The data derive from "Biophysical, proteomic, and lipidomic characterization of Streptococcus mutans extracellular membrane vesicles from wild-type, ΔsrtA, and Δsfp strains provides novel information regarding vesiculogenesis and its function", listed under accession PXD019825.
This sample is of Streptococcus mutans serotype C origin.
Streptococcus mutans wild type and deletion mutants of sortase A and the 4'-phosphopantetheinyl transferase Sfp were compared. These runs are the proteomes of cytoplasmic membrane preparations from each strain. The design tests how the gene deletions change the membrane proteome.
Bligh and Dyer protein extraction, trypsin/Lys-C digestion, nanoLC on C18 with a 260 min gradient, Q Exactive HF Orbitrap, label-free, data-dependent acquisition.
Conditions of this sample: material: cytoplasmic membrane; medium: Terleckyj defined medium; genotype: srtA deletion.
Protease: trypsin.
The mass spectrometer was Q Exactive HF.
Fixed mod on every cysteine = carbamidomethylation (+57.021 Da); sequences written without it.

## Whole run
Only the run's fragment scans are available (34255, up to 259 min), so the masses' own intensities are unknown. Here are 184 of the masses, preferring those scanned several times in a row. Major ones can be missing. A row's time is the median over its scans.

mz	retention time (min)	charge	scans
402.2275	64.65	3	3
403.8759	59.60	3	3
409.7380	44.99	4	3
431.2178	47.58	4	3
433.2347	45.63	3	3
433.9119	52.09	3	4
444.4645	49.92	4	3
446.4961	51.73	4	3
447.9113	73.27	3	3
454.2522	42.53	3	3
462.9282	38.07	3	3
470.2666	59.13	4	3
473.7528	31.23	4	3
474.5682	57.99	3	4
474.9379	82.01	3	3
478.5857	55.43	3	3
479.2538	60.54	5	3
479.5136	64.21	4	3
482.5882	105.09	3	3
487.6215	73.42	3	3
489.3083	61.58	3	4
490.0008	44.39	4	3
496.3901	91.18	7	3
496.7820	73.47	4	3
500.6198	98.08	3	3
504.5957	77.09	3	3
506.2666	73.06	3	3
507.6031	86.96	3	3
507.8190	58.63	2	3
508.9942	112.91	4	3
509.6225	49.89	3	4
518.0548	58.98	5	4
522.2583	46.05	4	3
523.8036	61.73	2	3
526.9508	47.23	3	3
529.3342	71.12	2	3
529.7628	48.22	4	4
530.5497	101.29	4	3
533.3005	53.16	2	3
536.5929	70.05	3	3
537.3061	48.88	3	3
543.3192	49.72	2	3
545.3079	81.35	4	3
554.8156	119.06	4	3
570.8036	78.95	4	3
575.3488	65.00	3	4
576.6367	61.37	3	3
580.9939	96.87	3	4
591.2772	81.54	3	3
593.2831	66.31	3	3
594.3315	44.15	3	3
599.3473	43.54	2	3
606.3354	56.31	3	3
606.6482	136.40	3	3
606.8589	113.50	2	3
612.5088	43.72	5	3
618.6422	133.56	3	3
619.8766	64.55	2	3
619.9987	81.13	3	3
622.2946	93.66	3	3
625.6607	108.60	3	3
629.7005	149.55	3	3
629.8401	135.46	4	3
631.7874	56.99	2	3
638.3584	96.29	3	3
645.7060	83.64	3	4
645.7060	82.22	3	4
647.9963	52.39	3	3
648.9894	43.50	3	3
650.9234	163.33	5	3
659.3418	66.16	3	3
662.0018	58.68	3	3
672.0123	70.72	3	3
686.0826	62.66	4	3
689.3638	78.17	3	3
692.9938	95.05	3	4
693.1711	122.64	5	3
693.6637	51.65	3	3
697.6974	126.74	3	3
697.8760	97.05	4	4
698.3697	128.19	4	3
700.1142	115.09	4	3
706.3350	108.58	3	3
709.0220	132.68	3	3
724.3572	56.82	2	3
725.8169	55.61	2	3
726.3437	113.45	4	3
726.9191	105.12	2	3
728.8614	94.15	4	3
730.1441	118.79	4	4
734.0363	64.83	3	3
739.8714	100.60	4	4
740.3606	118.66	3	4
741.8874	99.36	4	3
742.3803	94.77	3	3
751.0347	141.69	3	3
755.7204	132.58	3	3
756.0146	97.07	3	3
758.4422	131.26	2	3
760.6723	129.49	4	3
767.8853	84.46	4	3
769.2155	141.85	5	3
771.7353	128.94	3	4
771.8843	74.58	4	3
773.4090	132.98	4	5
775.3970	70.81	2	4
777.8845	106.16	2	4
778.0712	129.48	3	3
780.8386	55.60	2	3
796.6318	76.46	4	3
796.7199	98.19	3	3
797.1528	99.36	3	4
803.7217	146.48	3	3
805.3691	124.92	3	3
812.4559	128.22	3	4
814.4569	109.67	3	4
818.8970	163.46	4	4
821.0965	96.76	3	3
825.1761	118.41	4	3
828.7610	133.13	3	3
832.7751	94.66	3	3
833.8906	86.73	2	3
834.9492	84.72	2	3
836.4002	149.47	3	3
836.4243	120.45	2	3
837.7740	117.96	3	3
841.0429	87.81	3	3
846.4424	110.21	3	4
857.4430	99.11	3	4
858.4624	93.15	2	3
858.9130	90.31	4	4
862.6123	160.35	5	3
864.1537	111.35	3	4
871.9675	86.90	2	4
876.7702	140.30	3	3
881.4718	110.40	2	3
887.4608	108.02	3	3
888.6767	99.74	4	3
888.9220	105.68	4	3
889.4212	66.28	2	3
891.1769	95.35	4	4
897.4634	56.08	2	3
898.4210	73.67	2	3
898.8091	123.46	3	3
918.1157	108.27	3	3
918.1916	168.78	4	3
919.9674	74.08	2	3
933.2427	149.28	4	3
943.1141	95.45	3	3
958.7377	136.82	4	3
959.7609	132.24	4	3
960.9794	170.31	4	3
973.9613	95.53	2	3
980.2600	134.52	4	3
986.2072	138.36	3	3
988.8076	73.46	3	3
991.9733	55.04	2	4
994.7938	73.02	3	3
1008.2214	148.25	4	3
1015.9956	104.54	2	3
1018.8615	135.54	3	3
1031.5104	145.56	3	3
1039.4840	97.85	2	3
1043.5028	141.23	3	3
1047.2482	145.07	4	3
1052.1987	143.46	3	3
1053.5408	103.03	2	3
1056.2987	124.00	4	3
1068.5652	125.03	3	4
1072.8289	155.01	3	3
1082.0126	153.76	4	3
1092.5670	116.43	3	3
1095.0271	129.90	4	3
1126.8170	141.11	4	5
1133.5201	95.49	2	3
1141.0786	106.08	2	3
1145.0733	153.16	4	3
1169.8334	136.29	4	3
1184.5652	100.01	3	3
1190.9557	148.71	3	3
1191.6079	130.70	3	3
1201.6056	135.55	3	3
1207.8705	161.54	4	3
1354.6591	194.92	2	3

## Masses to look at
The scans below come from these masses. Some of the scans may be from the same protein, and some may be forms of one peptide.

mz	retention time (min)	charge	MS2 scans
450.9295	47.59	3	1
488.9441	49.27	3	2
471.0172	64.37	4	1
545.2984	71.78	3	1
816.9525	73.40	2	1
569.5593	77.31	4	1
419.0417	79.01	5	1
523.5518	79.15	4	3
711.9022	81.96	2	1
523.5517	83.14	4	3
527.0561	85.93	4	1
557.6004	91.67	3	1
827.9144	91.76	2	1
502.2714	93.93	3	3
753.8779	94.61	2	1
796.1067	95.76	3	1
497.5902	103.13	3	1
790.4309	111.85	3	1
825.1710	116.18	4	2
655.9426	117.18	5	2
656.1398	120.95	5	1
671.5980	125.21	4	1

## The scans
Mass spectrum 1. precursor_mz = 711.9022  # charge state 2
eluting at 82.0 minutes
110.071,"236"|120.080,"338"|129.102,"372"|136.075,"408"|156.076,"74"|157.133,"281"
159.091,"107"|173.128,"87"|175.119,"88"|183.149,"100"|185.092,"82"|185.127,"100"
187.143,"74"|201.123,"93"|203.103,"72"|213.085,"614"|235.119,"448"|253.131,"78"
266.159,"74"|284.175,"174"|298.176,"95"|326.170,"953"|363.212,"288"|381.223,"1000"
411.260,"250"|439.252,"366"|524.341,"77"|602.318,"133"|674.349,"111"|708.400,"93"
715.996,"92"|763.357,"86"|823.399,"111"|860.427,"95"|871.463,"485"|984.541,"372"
Peptide: IPDIIYIVDPHK
Probability: 99%
Fragment assignments: y3 381.223, b3 326.170, int. PD 213.085, y7 871.463, int. PH 235.119, imm Y 136.075, y1-H2O 129.102, y8 984.541, b4 439.252, y3-H2O 363.212, a4 411.260, imm H 110.071, int. PDIIY 602.318, a2 183.149, a3 298.176, y6 708.400, int. PD-CO 185.092, y2-H2O 266.159

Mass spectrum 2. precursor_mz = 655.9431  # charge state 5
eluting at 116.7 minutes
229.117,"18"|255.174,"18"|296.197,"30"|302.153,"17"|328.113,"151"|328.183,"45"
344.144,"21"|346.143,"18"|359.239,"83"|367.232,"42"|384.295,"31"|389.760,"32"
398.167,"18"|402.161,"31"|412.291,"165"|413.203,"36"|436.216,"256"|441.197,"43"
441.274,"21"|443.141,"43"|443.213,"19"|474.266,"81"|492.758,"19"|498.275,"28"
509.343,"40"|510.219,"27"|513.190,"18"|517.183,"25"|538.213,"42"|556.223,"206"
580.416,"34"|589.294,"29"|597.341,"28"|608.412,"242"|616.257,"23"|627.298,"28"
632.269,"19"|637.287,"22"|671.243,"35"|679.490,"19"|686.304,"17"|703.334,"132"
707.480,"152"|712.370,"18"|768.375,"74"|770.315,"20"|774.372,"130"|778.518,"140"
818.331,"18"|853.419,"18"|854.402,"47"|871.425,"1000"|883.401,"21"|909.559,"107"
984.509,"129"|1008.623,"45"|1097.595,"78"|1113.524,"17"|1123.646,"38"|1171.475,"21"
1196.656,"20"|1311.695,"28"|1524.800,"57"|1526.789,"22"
Peptide: KLGIPVVAMVDTNADPDDIDVIIPANDDAIR
Probability: 99%
Fragment assignments: y8 871.425, y8^2 436.216, b6 608.412, int. PDDID 556.223, b4 412.291, b7 707.480, int. DPD 328.113, b8 778.518, y6 703.334, y7 774.372, y9 984.509, b9 909.559, y3 359.239, y4 474.266, y10 1097.595, b15 1524.800, y8-NH3 854.402, b10 1008.623, int. DPDD 443.141, int. PDDI 441.197, int. GIPV 367.232, b5 509.343, b11 1123.646, a6 580.416, b8^2 389.760, a4 384.295, int. DTNA 402.161, b6-NH3^2 296.197, y5 589.294, y12 1311.695, int. PVVAM 498.275, int. PVVAMV 597.341, int. DDI 344.144, y11 1196.656, int. DIDV 443.213, y9^2 492.758, y8-H2O 853.419, int. NADP 398.167, int. DI 229.117, b5^2 255.174, int. PANDD 513.190, int. MVD 346.143, int. VAM 302.153, y6-NH3 686.304

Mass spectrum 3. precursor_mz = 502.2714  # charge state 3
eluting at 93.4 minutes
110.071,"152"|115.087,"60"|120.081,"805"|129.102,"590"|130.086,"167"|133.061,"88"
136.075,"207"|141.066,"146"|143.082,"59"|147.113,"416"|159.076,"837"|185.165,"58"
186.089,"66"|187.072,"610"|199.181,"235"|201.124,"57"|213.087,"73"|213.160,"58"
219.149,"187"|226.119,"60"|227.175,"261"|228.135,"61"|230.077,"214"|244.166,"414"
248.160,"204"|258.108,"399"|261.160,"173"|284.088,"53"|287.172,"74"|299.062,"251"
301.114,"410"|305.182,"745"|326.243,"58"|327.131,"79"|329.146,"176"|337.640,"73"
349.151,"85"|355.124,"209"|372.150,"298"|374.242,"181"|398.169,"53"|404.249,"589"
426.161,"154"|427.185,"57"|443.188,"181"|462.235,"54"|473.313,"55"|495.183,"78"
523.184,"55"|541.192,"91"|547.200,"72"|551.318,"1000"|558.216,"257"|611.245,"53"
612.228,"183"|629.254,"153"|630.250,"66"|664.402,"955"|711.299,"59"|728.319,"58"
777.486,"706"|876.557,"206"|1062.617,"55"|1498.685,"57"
Peptide: DAAANDAVILFVGTK
Probability: 99%
Fragment assignments: y5 551.318, y6 664.402, a2 159.076, imm F 120.081, y3 305.182, y7 777.486, b2 187.072, y1-H2O 129.102, y4 404.249, y1 147.113, int. AND 301.114, b3 258.108, int. AAND 372.150, int. IL 227.175, b6 558.216, int. IL-CO 199.181, int. ND 230.077, y8 876.557, y2 248.160, b7-NH3 612.228, int. ILF 374.242, b5 443.188, b4 329.146, int. LF 261.160, y1-NH3 130.086, b5-NH3 426.161, b7 629.254, b6-NH3 541.192, y3-H2O 287.172, int. AN 186.089, int. AA-CO 115.087, int. AA 143.082, b8-NH3 711.299, b8 728.319, int. VIL 326.243, int. VI 213.160, int. VI-CO 185.165, int. VILF 473.313, y10 1062.617, b7-H2O 611.245

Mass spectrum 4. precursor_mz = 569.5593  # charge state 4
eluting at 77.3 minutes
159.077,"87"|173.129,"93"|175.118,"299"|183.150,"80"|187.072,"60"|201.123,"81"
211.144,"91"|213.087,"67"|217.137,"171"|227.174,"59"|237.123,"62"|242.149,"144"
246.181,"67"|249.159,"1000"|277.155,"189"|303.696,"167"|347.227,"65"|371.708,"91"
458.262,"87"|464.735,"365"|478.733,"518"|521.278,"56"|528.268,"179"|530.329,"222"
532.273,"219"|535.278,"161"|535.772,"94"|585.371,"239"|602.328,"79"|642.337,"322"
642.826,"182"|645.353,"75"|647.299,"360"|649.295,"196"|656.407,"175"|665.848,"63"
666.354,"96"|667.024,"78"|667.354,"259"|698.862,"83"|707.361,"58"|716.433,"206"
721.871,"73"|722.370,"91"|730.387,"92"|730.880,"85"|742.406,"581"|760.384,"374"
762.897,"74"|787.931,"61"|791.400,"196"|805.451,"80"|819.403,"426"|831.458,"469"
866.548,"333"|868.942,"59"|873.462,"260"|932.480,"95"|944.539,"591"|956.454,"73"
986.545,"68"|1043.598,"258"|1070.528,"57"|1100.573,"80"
Peptide: YIFTERNGIHVIDLQQTVK picked at isotope +1
Probability: 70%
Other possibilities: YIFTERN[Deamidated]GIHVIDLQQTVK, 15%
Fragment assignments under the best match: a2 249.159, y8 944.539, y7 831.458, y9 1043.598, y6 716.433, b2 277.155, b11^2 M+1 666.354, y4-NH3 458.262, y2 246.181, y3 347.227, b11^2 665.848

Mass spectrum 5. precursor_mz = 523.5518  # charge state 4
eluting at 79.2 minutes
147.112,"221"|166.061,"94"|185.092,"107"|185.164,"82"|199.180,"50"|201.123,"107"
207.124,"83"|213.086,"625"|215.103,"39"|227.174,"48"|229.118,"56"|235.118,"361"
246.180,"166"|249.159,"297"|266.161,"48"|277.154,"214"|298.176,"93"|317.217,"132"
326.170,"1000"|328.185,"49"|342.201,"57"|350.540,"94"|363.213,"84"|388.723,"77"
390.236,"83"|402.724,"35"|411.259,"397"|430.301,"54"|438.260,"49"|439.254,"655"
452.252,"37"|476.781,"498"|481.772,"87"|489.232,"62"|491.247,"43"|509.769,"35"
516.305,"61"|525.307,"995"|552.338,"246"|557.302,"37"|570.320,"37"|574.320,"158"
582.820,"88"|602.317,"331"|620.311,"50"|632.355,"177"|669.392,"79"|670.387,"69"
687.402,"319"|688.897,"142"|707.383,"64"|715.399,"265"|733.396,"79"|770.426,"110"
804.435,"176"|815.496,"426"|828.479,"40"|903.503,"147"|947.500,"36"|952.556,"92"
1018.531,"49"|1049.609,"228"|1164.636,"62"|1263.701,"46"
Against scan 1, this peptide measures about 668.39 Da heavier. The peaks in common include that scan's b3 and b4. Moved by the same mass: scan 1's y3 to 1049.609 (y9 here).
Peptide: IPDIIYIVDPHKEQIAVK
Probability: 99%
Fragment assignments: b3 326.170, y9^2 525.307, b4 439.254, int. PD 213.086, y8^2 476.781, y7 815.496, a4 411.259, int. PH 235.118, int. PDIIY 602.317, y6 687.402, int. IY-CO 249.159, b6 715.399, b5 552.338, y9 1049.609, y1 147.112, int. IY 277.154, y11^2 632.355, y2 246.180, y12^2 688.897, y3 317.217, y13^2 770.426, int. PD-CO 185.092, int. DI-CO 201.123, y9^3 350.540, a3 298.176, y8 952.556, y10^2 582.820, int. PHK 363.213, int. IIY 390.236, int. PH-CO 207.124, y6-H2O 669.392, int. PHKEQI 733.396, y10 1164.636, y9-H2O^2 516.305, int. DII 342.201, int. DI 229.118, y4 430.301, int. II-CO 199.180, int. PHKEQ 620.311, int. IVD 328.185, int. II 227.174, int. HK 266.161, y11 1263.701, int. YIVD 491.247, b7 828.479, int. VD 215.103

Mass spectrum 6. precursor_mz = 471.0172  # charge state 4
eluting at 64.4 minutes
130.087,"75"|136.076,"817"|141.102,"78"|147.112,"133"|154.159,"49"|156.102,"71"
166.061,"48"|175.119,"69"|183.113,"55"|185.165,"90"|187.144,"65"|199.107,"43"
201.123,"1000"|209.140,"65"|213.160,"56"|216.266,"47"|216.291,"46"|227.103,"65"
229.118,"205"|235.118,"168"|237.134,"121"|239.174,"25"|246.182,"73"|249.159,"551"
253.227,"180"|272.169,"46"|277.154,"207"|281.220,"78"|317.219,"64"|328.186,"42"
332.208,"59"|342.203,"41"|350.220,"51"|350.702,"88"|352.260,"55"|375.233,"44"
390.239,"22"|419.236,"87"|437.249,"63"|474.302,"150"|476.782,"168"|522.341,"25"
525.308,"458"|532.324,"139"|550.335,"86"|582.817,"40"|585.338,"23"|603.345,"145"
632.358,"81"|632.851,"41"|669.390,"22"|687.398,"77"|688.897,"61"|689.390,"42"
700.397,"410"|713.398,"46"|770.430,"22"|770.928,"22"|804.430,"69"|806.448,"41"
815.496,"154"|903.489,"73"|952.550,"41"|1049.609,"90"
Compared with scan 5, the neutral mass is about 210.14 Da lighter. The peaks in common include scan 5's y8, y8^2, y9, y9^2, y10^2, y11^2, y12^2 and y13^2. Moved by the same mass: scan 5's b4 to 229.118 (b2 here), b5 to 342.203 (b3 here).
Peptide: DIIYIVDPHKEQIAVK
Probability: 99%
Fragment assignments: a2 201.123, imm Y 136.076, int. IY-CO 249.159, y9^2 525.308, int. IY 277.154, b2 229.118, y8^2 476.782, int. PH 235.118, y7 815.496, y1 147.112, int. IV-CO 185.165, y9 1049.609, y11^2 632.358, y6 687.398, y1-NH3 130.087, y2 246.182, y3 317.219, y12^2 688.897, int. IV 213.160, int. IVD 328.186, y8 952.550, b3 342.203, y10^2 582.817, y13^2 M+1 770.928, int. IIY 390.239, y13^2 770.430, y6-H2O 669.390

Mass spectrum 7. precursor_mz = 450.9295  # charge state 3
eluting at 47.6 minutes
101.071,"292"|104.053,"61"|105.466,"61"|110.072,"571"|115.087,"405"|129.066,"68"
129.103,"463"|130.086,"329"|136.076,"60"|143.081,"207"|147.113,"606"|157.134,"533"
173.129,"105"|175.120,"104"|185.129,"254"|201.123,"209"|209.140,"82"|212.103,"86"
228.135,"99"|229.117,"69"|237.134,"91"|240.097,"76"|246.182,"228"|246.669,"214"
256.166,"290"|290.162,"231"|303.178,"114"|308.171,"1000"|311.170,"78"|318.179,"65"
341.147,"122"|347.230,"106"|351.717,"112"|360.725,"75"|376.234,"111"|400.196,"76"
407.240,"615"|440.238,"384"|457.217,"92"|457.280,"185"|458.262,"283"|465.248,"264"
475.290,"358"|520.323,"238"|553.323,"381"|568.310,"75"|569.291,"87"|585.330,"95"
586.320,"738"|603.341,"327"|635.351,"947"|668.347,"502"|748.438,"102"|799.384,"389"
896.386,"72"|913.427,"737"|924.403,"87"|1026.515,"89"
Peptide: GIHVIDLQQTVK
Probability: 99%
Fragment assignments: b3 308.171, b6 635.351, y5-NH3 586.320, b4 407.240, y1 147.113, imm H 110.072, y1-H2O 129.103, y4 475.290, y1-NH3 130.086, y5 603.341, imm Q 101.071, y4-NH3 458.262, int. HVID 465.248, b5 520.323, b3-H2O 290.162, y2 246.182, int. TV 201.123, y4-H2O 457.280, y3 347.230, int. TV-CO 173.129, b7 748.438, y5-H2O 585.330, int. HV 237.134, int. HV-CO 209.140, int. ID 229.117, b6^2 318.179

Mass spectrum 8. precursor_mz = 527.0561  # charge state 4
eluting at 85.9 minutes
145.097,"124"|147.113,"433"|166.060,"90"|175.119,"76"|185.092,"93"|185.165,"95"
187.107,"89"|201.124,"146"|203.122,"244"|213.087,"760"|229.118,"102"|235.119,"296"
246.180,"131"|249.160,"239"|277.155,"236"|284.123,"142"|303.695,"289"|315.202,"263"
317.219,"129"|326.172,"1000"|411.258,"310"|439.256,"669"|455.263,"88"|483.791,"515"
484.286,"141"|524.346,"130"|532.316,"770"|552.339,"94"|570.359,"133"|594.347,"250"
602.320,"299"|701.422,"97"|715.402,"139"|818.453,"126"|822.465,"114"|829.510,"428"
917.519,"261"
Compared with scan 5, this peptide measures about 14.02 Da heavier. The peaks in common include scan 5's b3, b4, b5, b6, y1, y2 and y3. Moved by the same mass, divided by the ion's charge: scan 5's y6 to 701.422, y7 to 829.510, y8^2 to 483.791, y9^2 to 532.316.
Peptide: IPDIIYIVDPHKE[Methyl]QIAVK
Probability: 85%
Fragment assignments: b3 326.172, y9^2 532.316, int. PD 213.087, b4 439.256, y8^2 483.791, y1 147.113, y7 829.510, a4 411.258, int. PDIIY 602.320, int. PH 235.119, int. IY-CO 249.160, int. IY 277.155, int. DI-CO 201.124, b6 715.402, y2 246.180, a5 524.346, y3 317.219, int. DI 229.118, y6 701.422, b5 552.339, int. PD-CO 185.092

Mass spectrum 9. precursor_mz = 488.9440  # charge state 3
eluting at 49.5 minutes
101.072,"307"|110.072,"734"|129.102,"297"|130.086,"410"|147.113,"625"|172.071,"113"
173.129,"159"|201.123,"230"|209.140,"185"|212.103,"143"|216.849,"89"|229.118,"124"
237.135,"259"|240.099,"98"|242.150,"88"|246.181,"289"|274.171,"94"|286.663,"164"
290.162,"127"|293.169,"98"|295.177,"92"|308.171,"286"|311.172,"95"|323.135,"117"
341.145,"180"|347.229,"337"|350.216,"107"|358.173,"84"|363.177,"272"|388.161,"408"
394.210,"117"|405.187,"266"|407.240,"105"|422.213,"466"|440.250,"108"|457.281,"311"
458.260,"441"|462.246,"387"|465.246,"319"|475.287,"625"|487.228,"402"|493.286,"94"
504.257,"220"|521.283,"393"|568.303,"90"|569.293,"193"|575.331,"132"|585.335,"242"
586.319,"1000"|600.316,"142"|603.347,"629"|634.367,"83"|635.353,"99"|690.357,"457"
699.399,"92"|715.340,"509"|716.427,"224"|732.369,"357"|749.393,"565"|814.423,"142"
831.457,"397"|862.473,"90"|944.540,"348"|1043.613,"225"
Compared with scan 7, the neutral mass is about 114.04 Da heavier. Shared peaks include that scan's y1, y2, y3, y4 and y5. Moved by the same mass: that scan's b3 to 422.213 (b4 here), b4 to 521.283 (b5 here), b5 to 634.367 (b6 here), b6 to 749.393 (b7 here), b7 to 862.473 (b8 here).
Peptide: NGIHVIDLQQTVK
Probability: 99%
Fragment assignments: y5-NH3 586.319, imm H 110.072, y5 603.347, y1 147.113, y4 475.287, b7 749.393, b4 422.213, y4-NH3 458.260, y1-NH3 130.086, y7 831.457, b5 521.283, b7-NH3 732.369, y8 944.540, y3 347.229, int. HVID 465.246, y4-H2O 457.281, imm Q 101.072, y1-H2O 129.102, y2 246.181, int. GIH 308.171, b4-NH3 405.187, int. HV 237.135, y5-H2O 585.335, int. TV 201.123, y9 1043.613, y6 716.427, b5-NH3 504.257, int. HV-CO 209.140, int. TV-CO 173.129, y7-NH3 814.423, int. ID 229.118, b2 172.071, int. IHV 350.216, int. GIHV 407.240, y5-H2O^2 293.169, a5 493.286, y6-NH3 699.399, b8 862.473, int. LQ 242.150, int. QQT 358.173, b6 634.367

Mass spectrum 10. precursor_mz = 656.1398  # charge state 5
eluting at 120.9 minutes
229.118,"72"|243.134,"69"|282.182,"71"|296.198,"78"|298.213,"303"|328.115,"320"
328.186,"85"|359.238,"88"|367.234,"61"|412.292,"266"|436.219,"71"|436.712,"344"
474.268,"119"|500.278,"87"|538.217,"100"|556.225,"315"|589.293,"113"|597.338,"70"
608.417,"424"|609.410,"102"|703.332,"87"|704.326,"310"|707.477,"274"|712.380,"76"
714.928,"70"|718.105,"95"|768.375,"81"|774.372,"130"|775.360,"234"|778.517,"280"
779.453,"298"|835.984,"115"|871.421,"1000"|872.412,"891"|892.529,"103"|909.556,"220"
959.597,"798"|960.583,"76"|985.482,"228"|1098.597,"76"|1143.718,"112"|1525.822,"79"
Compared with scan 2, this peptide measures about 0.98 Da heavier. Shared peaks include that scan's b4, b6, b7, b8, b9, y3, y4 and y5. Moved by the same mass, divided by the ion's charge: scan 2's y6 to 704.326, y7 to 775.360, y8 to 872.412, y8^2 to 436.712, y9 to 985.482.
Peptide: KLGIPVVAMVDTNADPDDIDVIIPAN[Deamidated]DDAIR
Probability: 85%
Fragment assignments: y8 872.412, b6 608.417, y8^2 436.712, int. DPD 328.115, int. PDDID 556.225, y6 704.326, b8 778.517, b7 707.477, b4 412.292, y7 775.360, y9 985.482, b9 909.556, y4 474.268, y5 589.293, b9-NH3 892.529, y3 359.238, int. IDV 328.186, b6-NH3^2 296.198, y10 1098.597, int. DI 229.118, b3-NH3 282.182, int. GIPV 367.234

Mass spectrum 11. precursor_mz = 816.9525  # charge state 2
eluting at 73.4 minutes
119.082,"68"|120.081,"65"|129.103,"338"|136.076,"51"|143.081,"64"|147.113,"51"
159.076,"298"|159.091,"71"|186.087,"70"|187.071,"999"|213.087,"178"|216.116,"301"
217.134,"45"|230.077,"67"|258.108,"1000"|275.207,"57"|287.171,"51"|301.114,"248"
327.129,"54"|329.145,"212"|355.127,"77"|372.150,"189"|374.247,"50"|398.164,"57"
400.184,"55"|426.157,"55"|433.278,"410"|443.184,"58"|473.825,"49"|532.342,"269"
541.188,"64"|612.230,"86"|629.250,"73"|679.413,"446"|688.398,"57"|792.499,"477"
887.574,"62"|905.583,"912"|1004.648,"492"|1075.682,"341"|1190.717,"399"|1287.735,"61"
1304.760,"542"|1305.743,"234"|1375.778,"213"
Against scan 3, the neutral mass is about 128.10 Da heavier. Shared peaks include that scan's b2, b3, b4, b5, b7 and y1. Shifted by that mass: scan 3's y3 to 433.278 (y4 here), y4 to 532.342 (y5 here), y5 to 679.413 (y6 here), y6 to 792.499 (y7 here), y7 to 905.583 (y8 here).
Peptide: DAAANDAVILFVGTKK
Probability: 99%
Fragment assignments: b3 258.108, b2 187.071, y8 905.583, y12 1304.760, y9 1004.648, y7 792.499, y6 679.413, y4 433.278, y11 1190.717, y10 1075.682, y1-H2O 129.103, a2 159.076, y5 532.342, int. AND 301.114, y13 1375.778, b4 329.145, int. AAND 372.150, b7-NH3 612.230, b7 629.250, int. AN 186.087, int. ND 230.077, imm F 120.081, int. AA 143.081, b6-NH3 541.188, y8-H2O 887.574, y12-NH3 1287.735, b5 443.184, y13^2 688.398, y2 275.207, b5-NH3 426.157, int. NDAV 400.184, int. GTK 287.171, y1 147.113

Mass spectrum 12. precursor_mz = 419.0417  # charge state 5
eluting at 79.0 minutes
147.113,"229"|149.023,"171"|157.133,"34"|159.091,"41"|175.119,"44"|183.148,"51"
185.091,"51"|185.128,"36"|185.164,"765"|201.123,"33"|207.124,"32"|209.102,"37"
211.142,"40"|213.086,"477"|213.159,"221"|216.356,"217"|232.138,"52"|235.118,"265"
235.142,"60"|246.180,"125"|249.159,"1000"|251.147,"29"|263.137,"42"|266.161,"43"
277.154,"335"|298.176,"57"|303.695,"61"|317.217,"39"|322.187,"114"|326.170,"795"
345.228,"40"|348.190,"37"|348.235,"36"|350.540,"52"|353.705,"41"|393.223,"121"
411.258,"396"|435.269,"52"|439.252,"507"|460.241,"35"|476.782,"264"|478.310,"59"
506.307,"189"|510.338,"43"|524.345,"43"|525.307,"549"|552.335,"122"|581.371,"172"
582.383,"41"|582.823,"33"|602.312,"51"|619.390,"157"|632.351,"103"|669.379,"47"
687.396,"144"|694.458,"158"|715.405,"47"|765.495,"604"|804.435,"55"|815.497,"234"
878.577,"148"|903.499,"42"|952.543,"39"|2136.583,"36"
The same neutral mass as scan 5, at another charge and at about the same time. Shared peaks include that scan's y6, y7, y8, y8^2, y9^2, y9^3, y10^2 and y11^2.
Peptide: IPDIIYIVDPHKEQIAVK
Probability: 99%
Fragment assignments: b3 326.170, y9^2 525.307, b4 439.252, a4 411.258, y8^2 476.782, y7 815.497, y1 147.113, y6 687.396, y2 246.180, b5 552.335, y11^2 632.351, a3 298.176, y9^3 350.540, a2 183.148, int. PDIIY 602.312, b6 715.405, a5 524.345, b2 211.142, y3 317.217, y8 952.543, y10^2 582.823
Probable second peptide in the scan: LVYLALAHIIK, 3+, precursor 418.60. Ions: b2 213.159, y4 510.338, y5 581.371, y6 694.458, y7 765.495, y8 878.577

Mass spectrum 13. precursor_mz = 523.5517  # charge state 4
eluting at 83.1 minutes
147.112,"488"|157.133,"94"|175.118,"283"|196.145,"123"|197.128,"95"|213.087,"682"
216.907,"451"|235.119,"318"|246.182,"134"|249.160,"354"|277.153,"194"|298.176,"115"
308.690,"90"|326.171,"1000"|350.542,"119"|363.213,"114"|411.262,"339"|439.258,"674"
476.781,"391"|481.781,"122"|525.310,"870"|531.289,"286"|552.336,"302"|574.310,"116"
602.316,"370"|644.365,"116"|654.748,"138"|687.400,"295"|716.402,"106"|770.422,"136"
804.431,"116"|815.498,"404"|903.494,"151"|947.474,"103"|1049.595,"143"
Same precursor as scan 5, but 4 min later. The peaks in common include that scan's y2, y6, y7, y8^2, y9, y9^2, y9^3 and y13^2.
Peptide: IPDIIYIVDPHKEQIAVK
Probability: 99%
Fragment assignments: b3 326.171, y9^2 525.310, int. PD 213.087, b4 439.258, y1 147.112, y7 815.498, y8^2 476.781, int. PDIIY 602.316, int. IY-CO 249.160, a4 411.262, int. PH 235.119, b5 552.336, y6 687.400, int. IY 277.153, y9 1049.595, y13^2 770.422, y2 246.182, y9^3 350.542, y10-NH3^2 574.310, a3 298.176, int. PHK 363.213

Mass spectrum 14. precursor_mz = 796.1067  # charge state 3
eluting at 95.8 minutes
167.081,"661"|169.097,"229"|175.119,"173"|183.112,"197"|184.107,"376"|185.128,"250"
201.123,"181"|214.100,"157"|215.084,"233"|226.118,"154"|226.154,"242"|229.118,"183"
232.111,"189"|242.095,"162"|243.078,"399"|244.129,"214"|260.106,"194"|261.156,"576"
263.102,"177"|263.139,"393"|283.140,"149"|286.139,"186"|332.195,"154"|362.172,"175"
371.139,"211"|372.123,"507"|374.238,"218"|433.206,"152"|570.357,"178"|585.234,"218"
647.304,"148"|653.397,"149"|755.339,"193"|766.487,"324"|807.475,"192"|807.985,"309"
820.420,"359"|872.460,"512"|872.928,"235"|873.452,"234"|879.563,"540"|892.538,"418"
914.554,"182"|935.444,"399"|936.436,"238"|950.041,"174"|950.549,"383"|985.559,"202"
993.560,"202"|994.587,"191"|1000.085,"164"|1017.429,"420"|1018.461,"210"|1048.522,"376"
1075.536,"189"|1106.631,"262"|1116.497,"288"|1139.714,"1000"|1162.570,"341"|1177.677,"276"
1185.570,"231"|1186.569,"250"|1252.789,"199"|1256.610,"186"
Peptide: QMEVDGIFDVLPKKEVALLNK
Probability: 90%
Fragment assignments: y10 1139.714, y2 261.156, b3-NH3 372.123, b9-H2O 1017.429, y16^2 892.538, b2-NH3 243.078, y17^2 M+1 950.549, b10-H2O 1116.497, b5-H2O 585.234, y3 374.238, y2-NH3 244.129, b3-H2O 371.139, y11 1252.789, b2 260.106, b7-H2O 755.339, y14^2 807.475, a2 232.111, int. DGI 286.139, y8 914.554, y10^2 570.357, y17^2 950.041, b2-H2O 242.095, int. DGIF 433.206, int. PKKEVA 653.397

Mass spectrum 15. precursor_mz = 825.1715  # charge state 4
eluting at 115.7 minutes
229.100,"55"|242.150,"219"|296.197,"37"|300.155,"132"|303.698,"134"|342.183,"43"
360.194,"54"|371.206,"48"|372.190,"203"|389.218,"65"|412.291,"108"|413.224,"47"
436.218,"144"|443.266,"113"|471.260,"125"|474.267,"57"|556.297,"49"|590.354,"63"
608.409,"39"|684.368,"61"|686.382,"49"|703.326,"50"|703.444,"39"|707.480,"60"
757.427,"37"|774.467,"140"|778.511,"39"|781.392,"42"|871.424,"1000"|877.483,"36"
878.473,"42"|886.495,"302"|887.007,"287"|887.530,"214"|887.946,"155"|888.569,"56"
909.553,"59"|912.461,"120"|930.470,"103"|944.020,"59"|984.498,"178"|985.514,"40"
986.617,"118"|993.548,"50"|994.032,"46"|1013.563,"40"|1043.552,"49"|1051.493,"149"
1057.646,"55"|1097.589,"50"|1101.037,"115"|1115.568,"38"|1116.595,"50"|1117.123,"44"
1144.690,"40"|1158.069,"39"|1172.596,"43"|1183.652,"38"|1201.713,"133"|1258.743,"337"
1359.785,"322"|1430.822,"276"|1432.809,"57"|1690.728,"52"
Peptide: KLGIPVVAMVDTNADPDDIDVIIPANDDAIR plus a sodium ion in place of a proton (+21.982 Da), site not determined
Probability: 40%
Fragment assignments: y8 871.424, y9 984.498, b20^2 1051.493, y8^2 436.218, int. DAI 300.155, b21^2 1101.037, b4 412.291, b7 707.480, b9 909.553, y4 474.267, y10 1097.589, y6 703.326, y14^2 781.392, b6 608.409, b8 778.511, b6-NH3^2 296.197

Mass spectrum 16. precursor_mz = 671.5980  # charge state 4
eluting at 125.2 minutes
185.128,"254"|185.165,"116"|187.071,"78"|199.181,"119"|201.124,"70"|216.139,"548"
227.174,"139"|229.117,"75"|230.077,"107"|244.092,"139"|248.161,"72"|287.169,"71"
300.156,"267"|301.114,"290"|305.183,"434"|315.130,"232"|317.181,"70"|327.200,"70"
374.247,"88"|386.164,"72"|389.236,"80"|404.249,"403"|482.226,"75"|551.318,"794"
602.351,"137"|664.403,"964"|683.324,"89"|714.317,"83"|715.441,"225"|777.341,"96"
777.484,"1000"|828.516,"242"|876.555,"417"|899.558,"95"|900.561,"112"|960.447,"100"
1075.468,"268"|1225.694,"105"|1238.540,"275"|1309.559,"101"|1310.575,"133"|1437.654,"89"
Against scan 3, this peptide measures about 1178.57 Da heavier. Shared peaks include that scan's y2, y3, y4, y5, y6, y7 and y8.
Peptide: LADQAYDFVRDAAANDAVILFVGTK
Probability: 90%
Fragment assignments: y7 777.484, y6 664.403, y5 551.318, y3 305.183, y8 876.555, y4 404.249, int. AND 301.114, b3 300.156, b2 185.128, int. ADQ 315.130, int. DQ 244.092, int. IL 227.174, int. IL-CO 199.181, int. ND 230.077, b7 777.341, b12^2 683.324, int. ILF 374.247, int. AD 187.071, b5-NH3 482.226, int. ADQA 386.164, y2 248.161, y3-H2O 287.169

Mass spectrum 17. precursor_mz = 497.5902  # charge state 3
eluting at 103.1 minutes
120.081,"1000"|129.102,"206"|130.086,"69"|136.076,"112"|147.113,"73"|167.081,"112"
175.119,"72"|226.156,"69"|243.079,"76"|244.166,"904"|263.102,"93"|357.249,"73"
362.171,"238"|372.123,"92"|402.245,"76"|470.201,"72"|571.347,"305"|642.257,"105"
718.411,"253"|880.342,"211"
Peptide: QMEVDGIFDVLPK
Probability: 90%
Fragment assignments: imm F 120.081, y2 244.166, y5 571.347, y6 718.411, int. FDV 362.171, y1-H2O 129.102, b6-H2O 642.257, int. FD 263.102, b3-NH3 372.123, b2-NH3 243.079, y3 357.249, y1 147.113, b4-H2O 470.201, y1-NH3 130.086, y2-H2O 226.156

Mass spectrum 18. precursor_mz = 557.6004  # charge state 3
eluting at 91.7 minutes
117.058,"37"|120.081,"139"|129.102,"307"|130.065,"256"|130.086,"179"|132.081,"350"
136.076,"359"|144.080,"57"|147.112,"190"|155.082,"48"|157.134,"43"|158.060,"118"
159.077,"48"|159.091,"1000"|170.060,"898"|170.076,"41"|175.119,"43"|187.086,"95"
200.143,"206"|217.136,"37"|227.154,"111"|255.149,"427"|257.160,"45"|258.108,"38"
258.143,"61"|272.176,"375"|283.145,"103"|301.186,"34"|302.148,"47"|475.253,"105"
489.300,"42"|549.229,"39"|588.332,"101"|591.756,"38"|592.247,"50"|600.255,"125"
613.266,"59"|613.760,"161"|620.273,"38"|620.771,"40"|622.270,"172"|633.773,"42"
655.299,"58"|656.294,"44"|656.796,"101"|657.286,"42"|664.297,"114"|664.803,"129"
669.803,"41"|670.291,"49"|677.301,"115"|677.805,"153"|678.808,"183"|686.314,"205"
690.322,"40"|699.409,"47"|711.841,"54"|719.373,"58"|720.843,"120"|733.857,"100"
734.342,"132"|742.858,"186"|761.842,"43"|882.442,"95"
Peptide: WLGGTLTNWDTIQK + a calcium ion in place of two protons (+37.947 Da) (site open)
Probability: 40%
Fragment assignments: imm W 159.091, a2 272.176, y1-H2O 129.102, y12^2 686.314, y1 147.112, y13^2 742.858, y1-NH3 130.086, y12-NH3^2 677.805, y13-NH3^2 734.342, y12-H2O^2 677.301, y13-H2O^2 733.857, y2-NH3 258.143, y2-H2O 257.160, y4 489.300, y10-NH3^2 620.771

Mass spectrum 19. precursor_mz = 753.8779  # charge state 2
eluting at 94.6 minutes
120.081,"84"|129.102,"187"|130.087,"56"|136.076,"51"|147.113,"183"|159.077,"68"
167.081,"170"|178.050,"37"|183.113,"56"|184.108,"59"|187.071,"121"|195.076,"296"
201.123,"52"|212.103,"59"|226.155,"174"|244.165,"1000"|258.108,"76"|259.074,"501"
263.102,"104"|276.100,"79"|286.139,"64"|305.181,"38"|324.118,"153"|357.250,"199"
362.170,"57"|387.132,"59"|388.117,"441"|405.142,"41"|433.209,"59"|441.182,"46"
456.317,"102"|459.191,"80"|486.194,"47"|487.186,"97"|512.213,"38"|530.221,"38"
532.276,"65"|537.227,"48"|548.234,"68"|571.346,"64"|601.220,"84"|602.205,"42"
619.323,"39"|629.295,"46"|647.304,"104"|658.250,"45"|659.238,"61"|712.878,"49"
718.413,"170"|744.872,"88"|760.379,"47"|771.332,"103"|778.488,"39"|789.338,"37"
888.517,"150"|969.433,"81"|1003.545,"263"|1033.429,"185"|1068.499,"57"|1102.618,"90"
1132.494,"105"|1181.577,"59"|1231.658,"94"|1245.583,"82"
Against scan 17, this peptide measures about 15.99 Da heavier. Recurring here: that scan's y1, y2, y3, y5 and y6.
Peptide: QM[Oxidation]EVDGIFDVLPK
Probability: 99%
Fragment assignments: y2 244.165, b2-NH3 259.074, b3-NH3 388.117, y9 1003.545, y3 357.250, y1-H2O 129.102, b9-H2O 1033.429, y1 147.113, y2-H2O 226.155, y6 718.413, y8 888.517, b10-H2O 1132.494, int. FD 263.102, b7-H2O 771.332, y4 456.317, b4-NH3 487.186, y11 1231.658, y10 1102.618, precursor-H2O^2 744.872, imm F 120.081, b11-H2O 1245.583, b2 276.100, int. DGI 286.139, y5 571.346, b6-NH3 659.238, b2-CH4SO 212.103, b3-H2O 387.132, int. DGIF 433.209, int. FDV 362.170, y1-NH3 130.087, b6-H2O 658.250, b3 405.142, b7 789.338

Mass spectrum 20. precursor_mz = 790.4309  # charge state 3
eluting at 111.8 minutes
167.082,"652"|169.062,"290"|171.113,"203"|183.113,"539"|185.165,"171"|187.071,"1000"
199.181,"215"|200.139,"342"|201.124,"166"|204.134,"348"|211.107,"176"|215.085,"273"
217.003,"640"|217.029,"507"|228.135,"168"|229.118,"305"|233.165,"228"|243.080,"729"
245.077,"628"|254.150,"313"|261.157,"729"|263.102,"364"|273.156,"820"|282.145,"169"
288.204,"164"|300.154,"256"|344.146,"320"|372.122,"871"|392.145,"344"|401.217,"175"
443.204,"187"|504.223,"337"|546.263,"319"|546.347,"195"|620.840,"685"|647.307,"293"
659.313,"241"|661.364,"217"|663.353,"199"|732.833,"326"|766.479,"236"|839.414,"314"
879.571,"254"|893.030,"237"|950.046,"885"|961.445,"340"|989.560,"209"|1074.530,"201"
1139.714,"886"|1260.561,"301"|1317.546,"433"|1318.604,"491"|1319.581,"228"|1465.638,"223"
Relative to scan 14, the neutral mass is about 17.03 Da lighter. Shared peaks include that scan's y2, y10 and y17^2. Moved by the same mass: scan 14's b2 to 243.080.
Peptide: [Gln->pyro-Glu]-QMEVDGIFDVLPKKEVALLNK
Probability: 90%
Fragment assignments: y10 1139.714, y17^2 950.046, b3 372.122, b2 243.080, y2 261.157, int. EVD 344.146, a2 215.085, int. EVA 300.154, int. EVA-H2O 282.145

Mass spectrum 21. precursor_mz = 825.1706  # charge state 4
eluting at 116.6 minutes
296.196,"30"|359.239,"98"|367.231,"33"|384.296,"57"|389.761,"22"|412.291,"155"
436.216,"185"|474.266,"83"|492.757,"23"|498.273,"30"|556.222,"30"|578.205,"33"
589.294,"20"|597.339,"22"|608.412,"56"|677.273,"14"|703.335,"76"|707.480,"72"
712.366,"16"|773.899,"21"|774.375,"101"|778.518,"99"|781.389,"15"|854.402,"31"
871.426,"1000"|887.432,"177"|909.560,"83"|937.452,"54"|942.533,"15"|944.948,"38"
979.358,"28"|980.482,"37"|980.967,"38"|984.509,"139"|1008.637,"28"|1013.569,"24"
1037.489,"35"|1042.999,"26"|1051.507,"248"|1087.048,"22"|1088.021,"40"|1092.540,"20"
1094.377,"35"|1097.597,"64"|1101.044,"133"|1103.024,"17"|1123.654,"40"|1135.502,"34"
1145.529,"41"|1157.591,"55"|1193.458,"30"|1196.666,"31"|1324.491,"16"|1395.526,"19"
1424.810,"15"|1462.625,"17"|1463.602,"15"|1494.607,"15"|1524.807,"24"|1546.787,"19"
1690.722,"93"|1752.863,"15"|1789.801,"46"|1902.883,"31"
Relative to scan 2, the neutral mass is about 21.97 Da heavier. Shared peaks include scan 2's y6, y7, y8, y8^2, y9, y9^2, y10 and y11.
Peptide: KLGIPVVAMVDTNADPDDIDVIIPANDDAIR plus a sodium ion in place of a proton (+21.982 Da), site not determined
Probability: 90%
Fragment assignments: y8 871.426, b20^2 1051.507, y8^2 436.216, y16^2 887.432, b4 412.291, y9 984.509, b21^2 1101.044, y7 774.375, b8 778.518, y3 359.239, y4 474.266, b9 909.560, y6 703.335, b7 707.480, y10 1097.597, a4 384.296, b6 608.412, b22^2 1157.591, b18^2 937.452, y21^2 1145.529, b11 1123.654, y20^2 1088.021, y17^2 944.948, y19^2 1037.489, int. PD[Cation:Na]DID 578.205, int. GIPV 367.231, y8-NH3 854.402, y11 1196.666, b6-NH3^2 296.196, int. PVVAM 498.273, b10 1008.637, b20-NH3^2 1042.999, b15 1524.807, y9^2 492.757, int. PVVAMV 597.339, b8^2 389.761, y5 589.294, int. PD[Cation:Na]DIDV 677.273

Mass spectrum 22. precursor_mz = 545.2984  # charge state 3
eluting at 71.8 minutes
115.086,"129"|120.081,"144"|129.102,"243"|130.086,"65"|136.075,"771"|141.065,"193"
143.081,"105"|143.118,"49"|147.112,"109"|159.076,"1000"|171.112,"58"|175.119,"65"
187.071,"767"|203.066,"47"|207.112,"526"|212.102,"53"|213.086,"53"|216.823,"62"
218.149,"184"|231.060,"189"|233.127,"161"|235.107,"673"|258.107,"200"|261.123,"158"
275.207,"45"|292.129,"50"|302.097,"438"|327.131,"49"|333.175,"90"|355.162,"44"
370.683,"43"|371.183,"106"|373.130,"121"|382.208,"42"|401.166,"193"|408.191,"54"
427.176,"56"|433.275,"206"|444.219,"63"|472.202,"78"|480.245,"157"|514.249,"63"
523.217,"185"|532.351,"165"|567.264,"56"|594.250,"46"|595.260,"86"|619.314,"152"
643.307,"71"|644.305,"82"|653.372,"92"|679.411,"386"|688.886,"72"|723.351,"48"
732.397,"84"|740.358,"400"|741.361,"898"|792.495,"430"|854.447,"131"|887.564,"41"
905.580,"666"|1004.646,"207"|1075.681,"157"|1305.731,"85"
Relative to scan 11, this peptide measures about 0.98 Da heavier. The peaks in common include scan 11's y1, y2, y4, y6, y7, y8, y9 and y10. Shifted by that mass, divided by the ion's charge: scan 11's y12 to 1305.731, y13^2 to 688.886.
Peptide: DAAAN[Deamidated]DAVILFVGTKK
Probability: 95%
Fragment assignments: a2 159.076, b2 187.071, y8 905.580, int. AN[Deamidated]D 302.097, y7 792.495, y6 679.411, y1-H2O 129.102, y9 1004.646, y4 433.275, b3 258.107, int. N[Deamidated]DAV 401.166, y10 1075.681, imm F 120.081, y1 147.112, y12^2 653.372, y12 1305.731, y13^2 688.886, y1-NH3 130.086, y2 275.207, y8-H2O 887.564

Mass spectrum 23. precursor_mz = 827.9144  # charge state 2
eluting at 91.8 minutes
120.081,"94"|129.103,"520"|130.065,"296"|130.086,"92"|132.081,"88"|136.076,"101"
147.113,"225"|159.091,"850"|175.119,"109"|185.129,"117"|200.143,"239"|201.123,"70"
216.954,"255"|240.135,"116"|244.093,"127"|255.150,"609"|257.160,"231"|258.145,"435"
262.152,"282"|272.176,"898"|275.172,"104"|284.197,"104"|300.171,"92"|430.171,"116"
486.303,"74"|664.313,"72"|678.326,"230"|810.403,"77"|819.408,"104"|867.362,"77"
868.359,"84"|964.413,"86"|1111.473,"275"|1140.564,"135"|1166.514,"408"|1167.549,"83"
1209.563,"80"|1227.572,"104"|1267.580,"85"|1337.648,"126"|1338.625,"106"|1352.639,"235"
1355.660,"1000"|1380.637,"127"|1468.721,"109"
Peptide: WLGGTLTNWDTIQK + a sodium ion in place of a proton (+21.982 Da) (site open)
Probability: 90%
Fragment assignments: y12 1355.660, a2 272.176, imm W 159.091, y1-H2O 129.103, y2-NH3 258.145, b10 1166.514, y2-H2O 257.160, y12^2 678.326, y1 147.113, y9 1140.564, b12 1380.637, y12-H2O 1337.648, y13 1468.721, y12-NH3 1338.625, y2 275.172, precursor-NH3^2 819.408, y1-NH3 130.086, b2 300.171, b11 1267.580

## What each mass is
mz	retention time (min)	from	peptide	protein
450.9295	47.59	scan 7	GIHVIDLQQTVK	rpsB
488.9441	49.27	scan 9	NGIHVIDLQQTVK	rpsB
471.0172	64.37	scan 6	DIIYIVDPHKEQIAVK	rpsB
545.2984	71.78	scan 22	DAAAN[Deamidated]DAVILFVGTKK	rpsB
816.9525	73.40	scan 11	DAAANDAVILFVGTKK	rpsB
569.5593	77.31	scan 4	YIFTERNGIHVIDLQQTVK picked at isotope +1 (uncertain)	rpsB
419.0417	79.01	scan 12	IPDIIYIVDPHKEQIAVK	rpsB
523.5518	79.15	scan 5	IPDIIYIVDPHKEQIAVK	rpsB
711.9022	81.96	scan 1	IPDIIYIVDPHK	rpsB
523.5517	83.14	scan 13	IPDIIYIVDPHKEQIAVK	rpsB
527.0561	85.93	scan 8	IPDIIYIVDPHKE[Methyl]QIAVK	rpsB
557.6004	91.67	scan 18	WLGGTLTNWDTIQK with a calcium ion in place of two protons (+37.947 Da); the site is not settled (only a guess)	rpsB, if the peptide is right
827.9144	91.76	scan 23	WLGGTLTNWDTIQK, carrying a sodium ion in place of a proton (+21.982 Da) at an undetermined site	rpsB
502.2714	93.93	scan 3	DAAANDAVILFVGTK	rpsB
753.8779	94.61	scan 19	QM[Oxidation]EVDGIFDVLPK	rpsB
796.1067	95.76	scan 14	QMEVDGIFDVLPKKEVALLNK	rpsB
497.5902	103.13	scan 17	QMEVDGIFDVLPK	rpsB
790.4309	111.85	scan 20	[Gln->pyro-Glu]-QMEVDGIFDVLPKKEVALLNK	rpsB
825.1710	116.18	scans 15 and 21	KLGIPVVAMVDTNADPDDIDVIIPANDDAIR, carrying a sodium ion in place of a proton (+21.982 Da) at an undetermined site	rpsB
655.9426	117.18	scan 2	KLGIPVVAMVDTNADPDDIDVIIPANDDAIR	rpsB
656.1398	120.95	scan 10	KLGIPVVAMVDTNADPDDIDVIIPAN[Deamidated]DDAIR	rpsB
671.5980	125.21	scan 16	LADQAYDFVRDAAANDAVILFVGTK	rpsB

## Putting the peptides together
- Scans 1, 2, 3, 4, 5, 6, 7, 8, 9, 10, 11, 12, 13, 14, 16, 17, 19, 20, 21, 22 and 23: 13 peptides of Small ribosomal subunit protein uS2 (rpsB, Q8DS11). These scans cover residues 30-74, 96-109, 119-139, 157-174 and 178-208 of its 261 residues. Scans 15 and 18 may belong here too.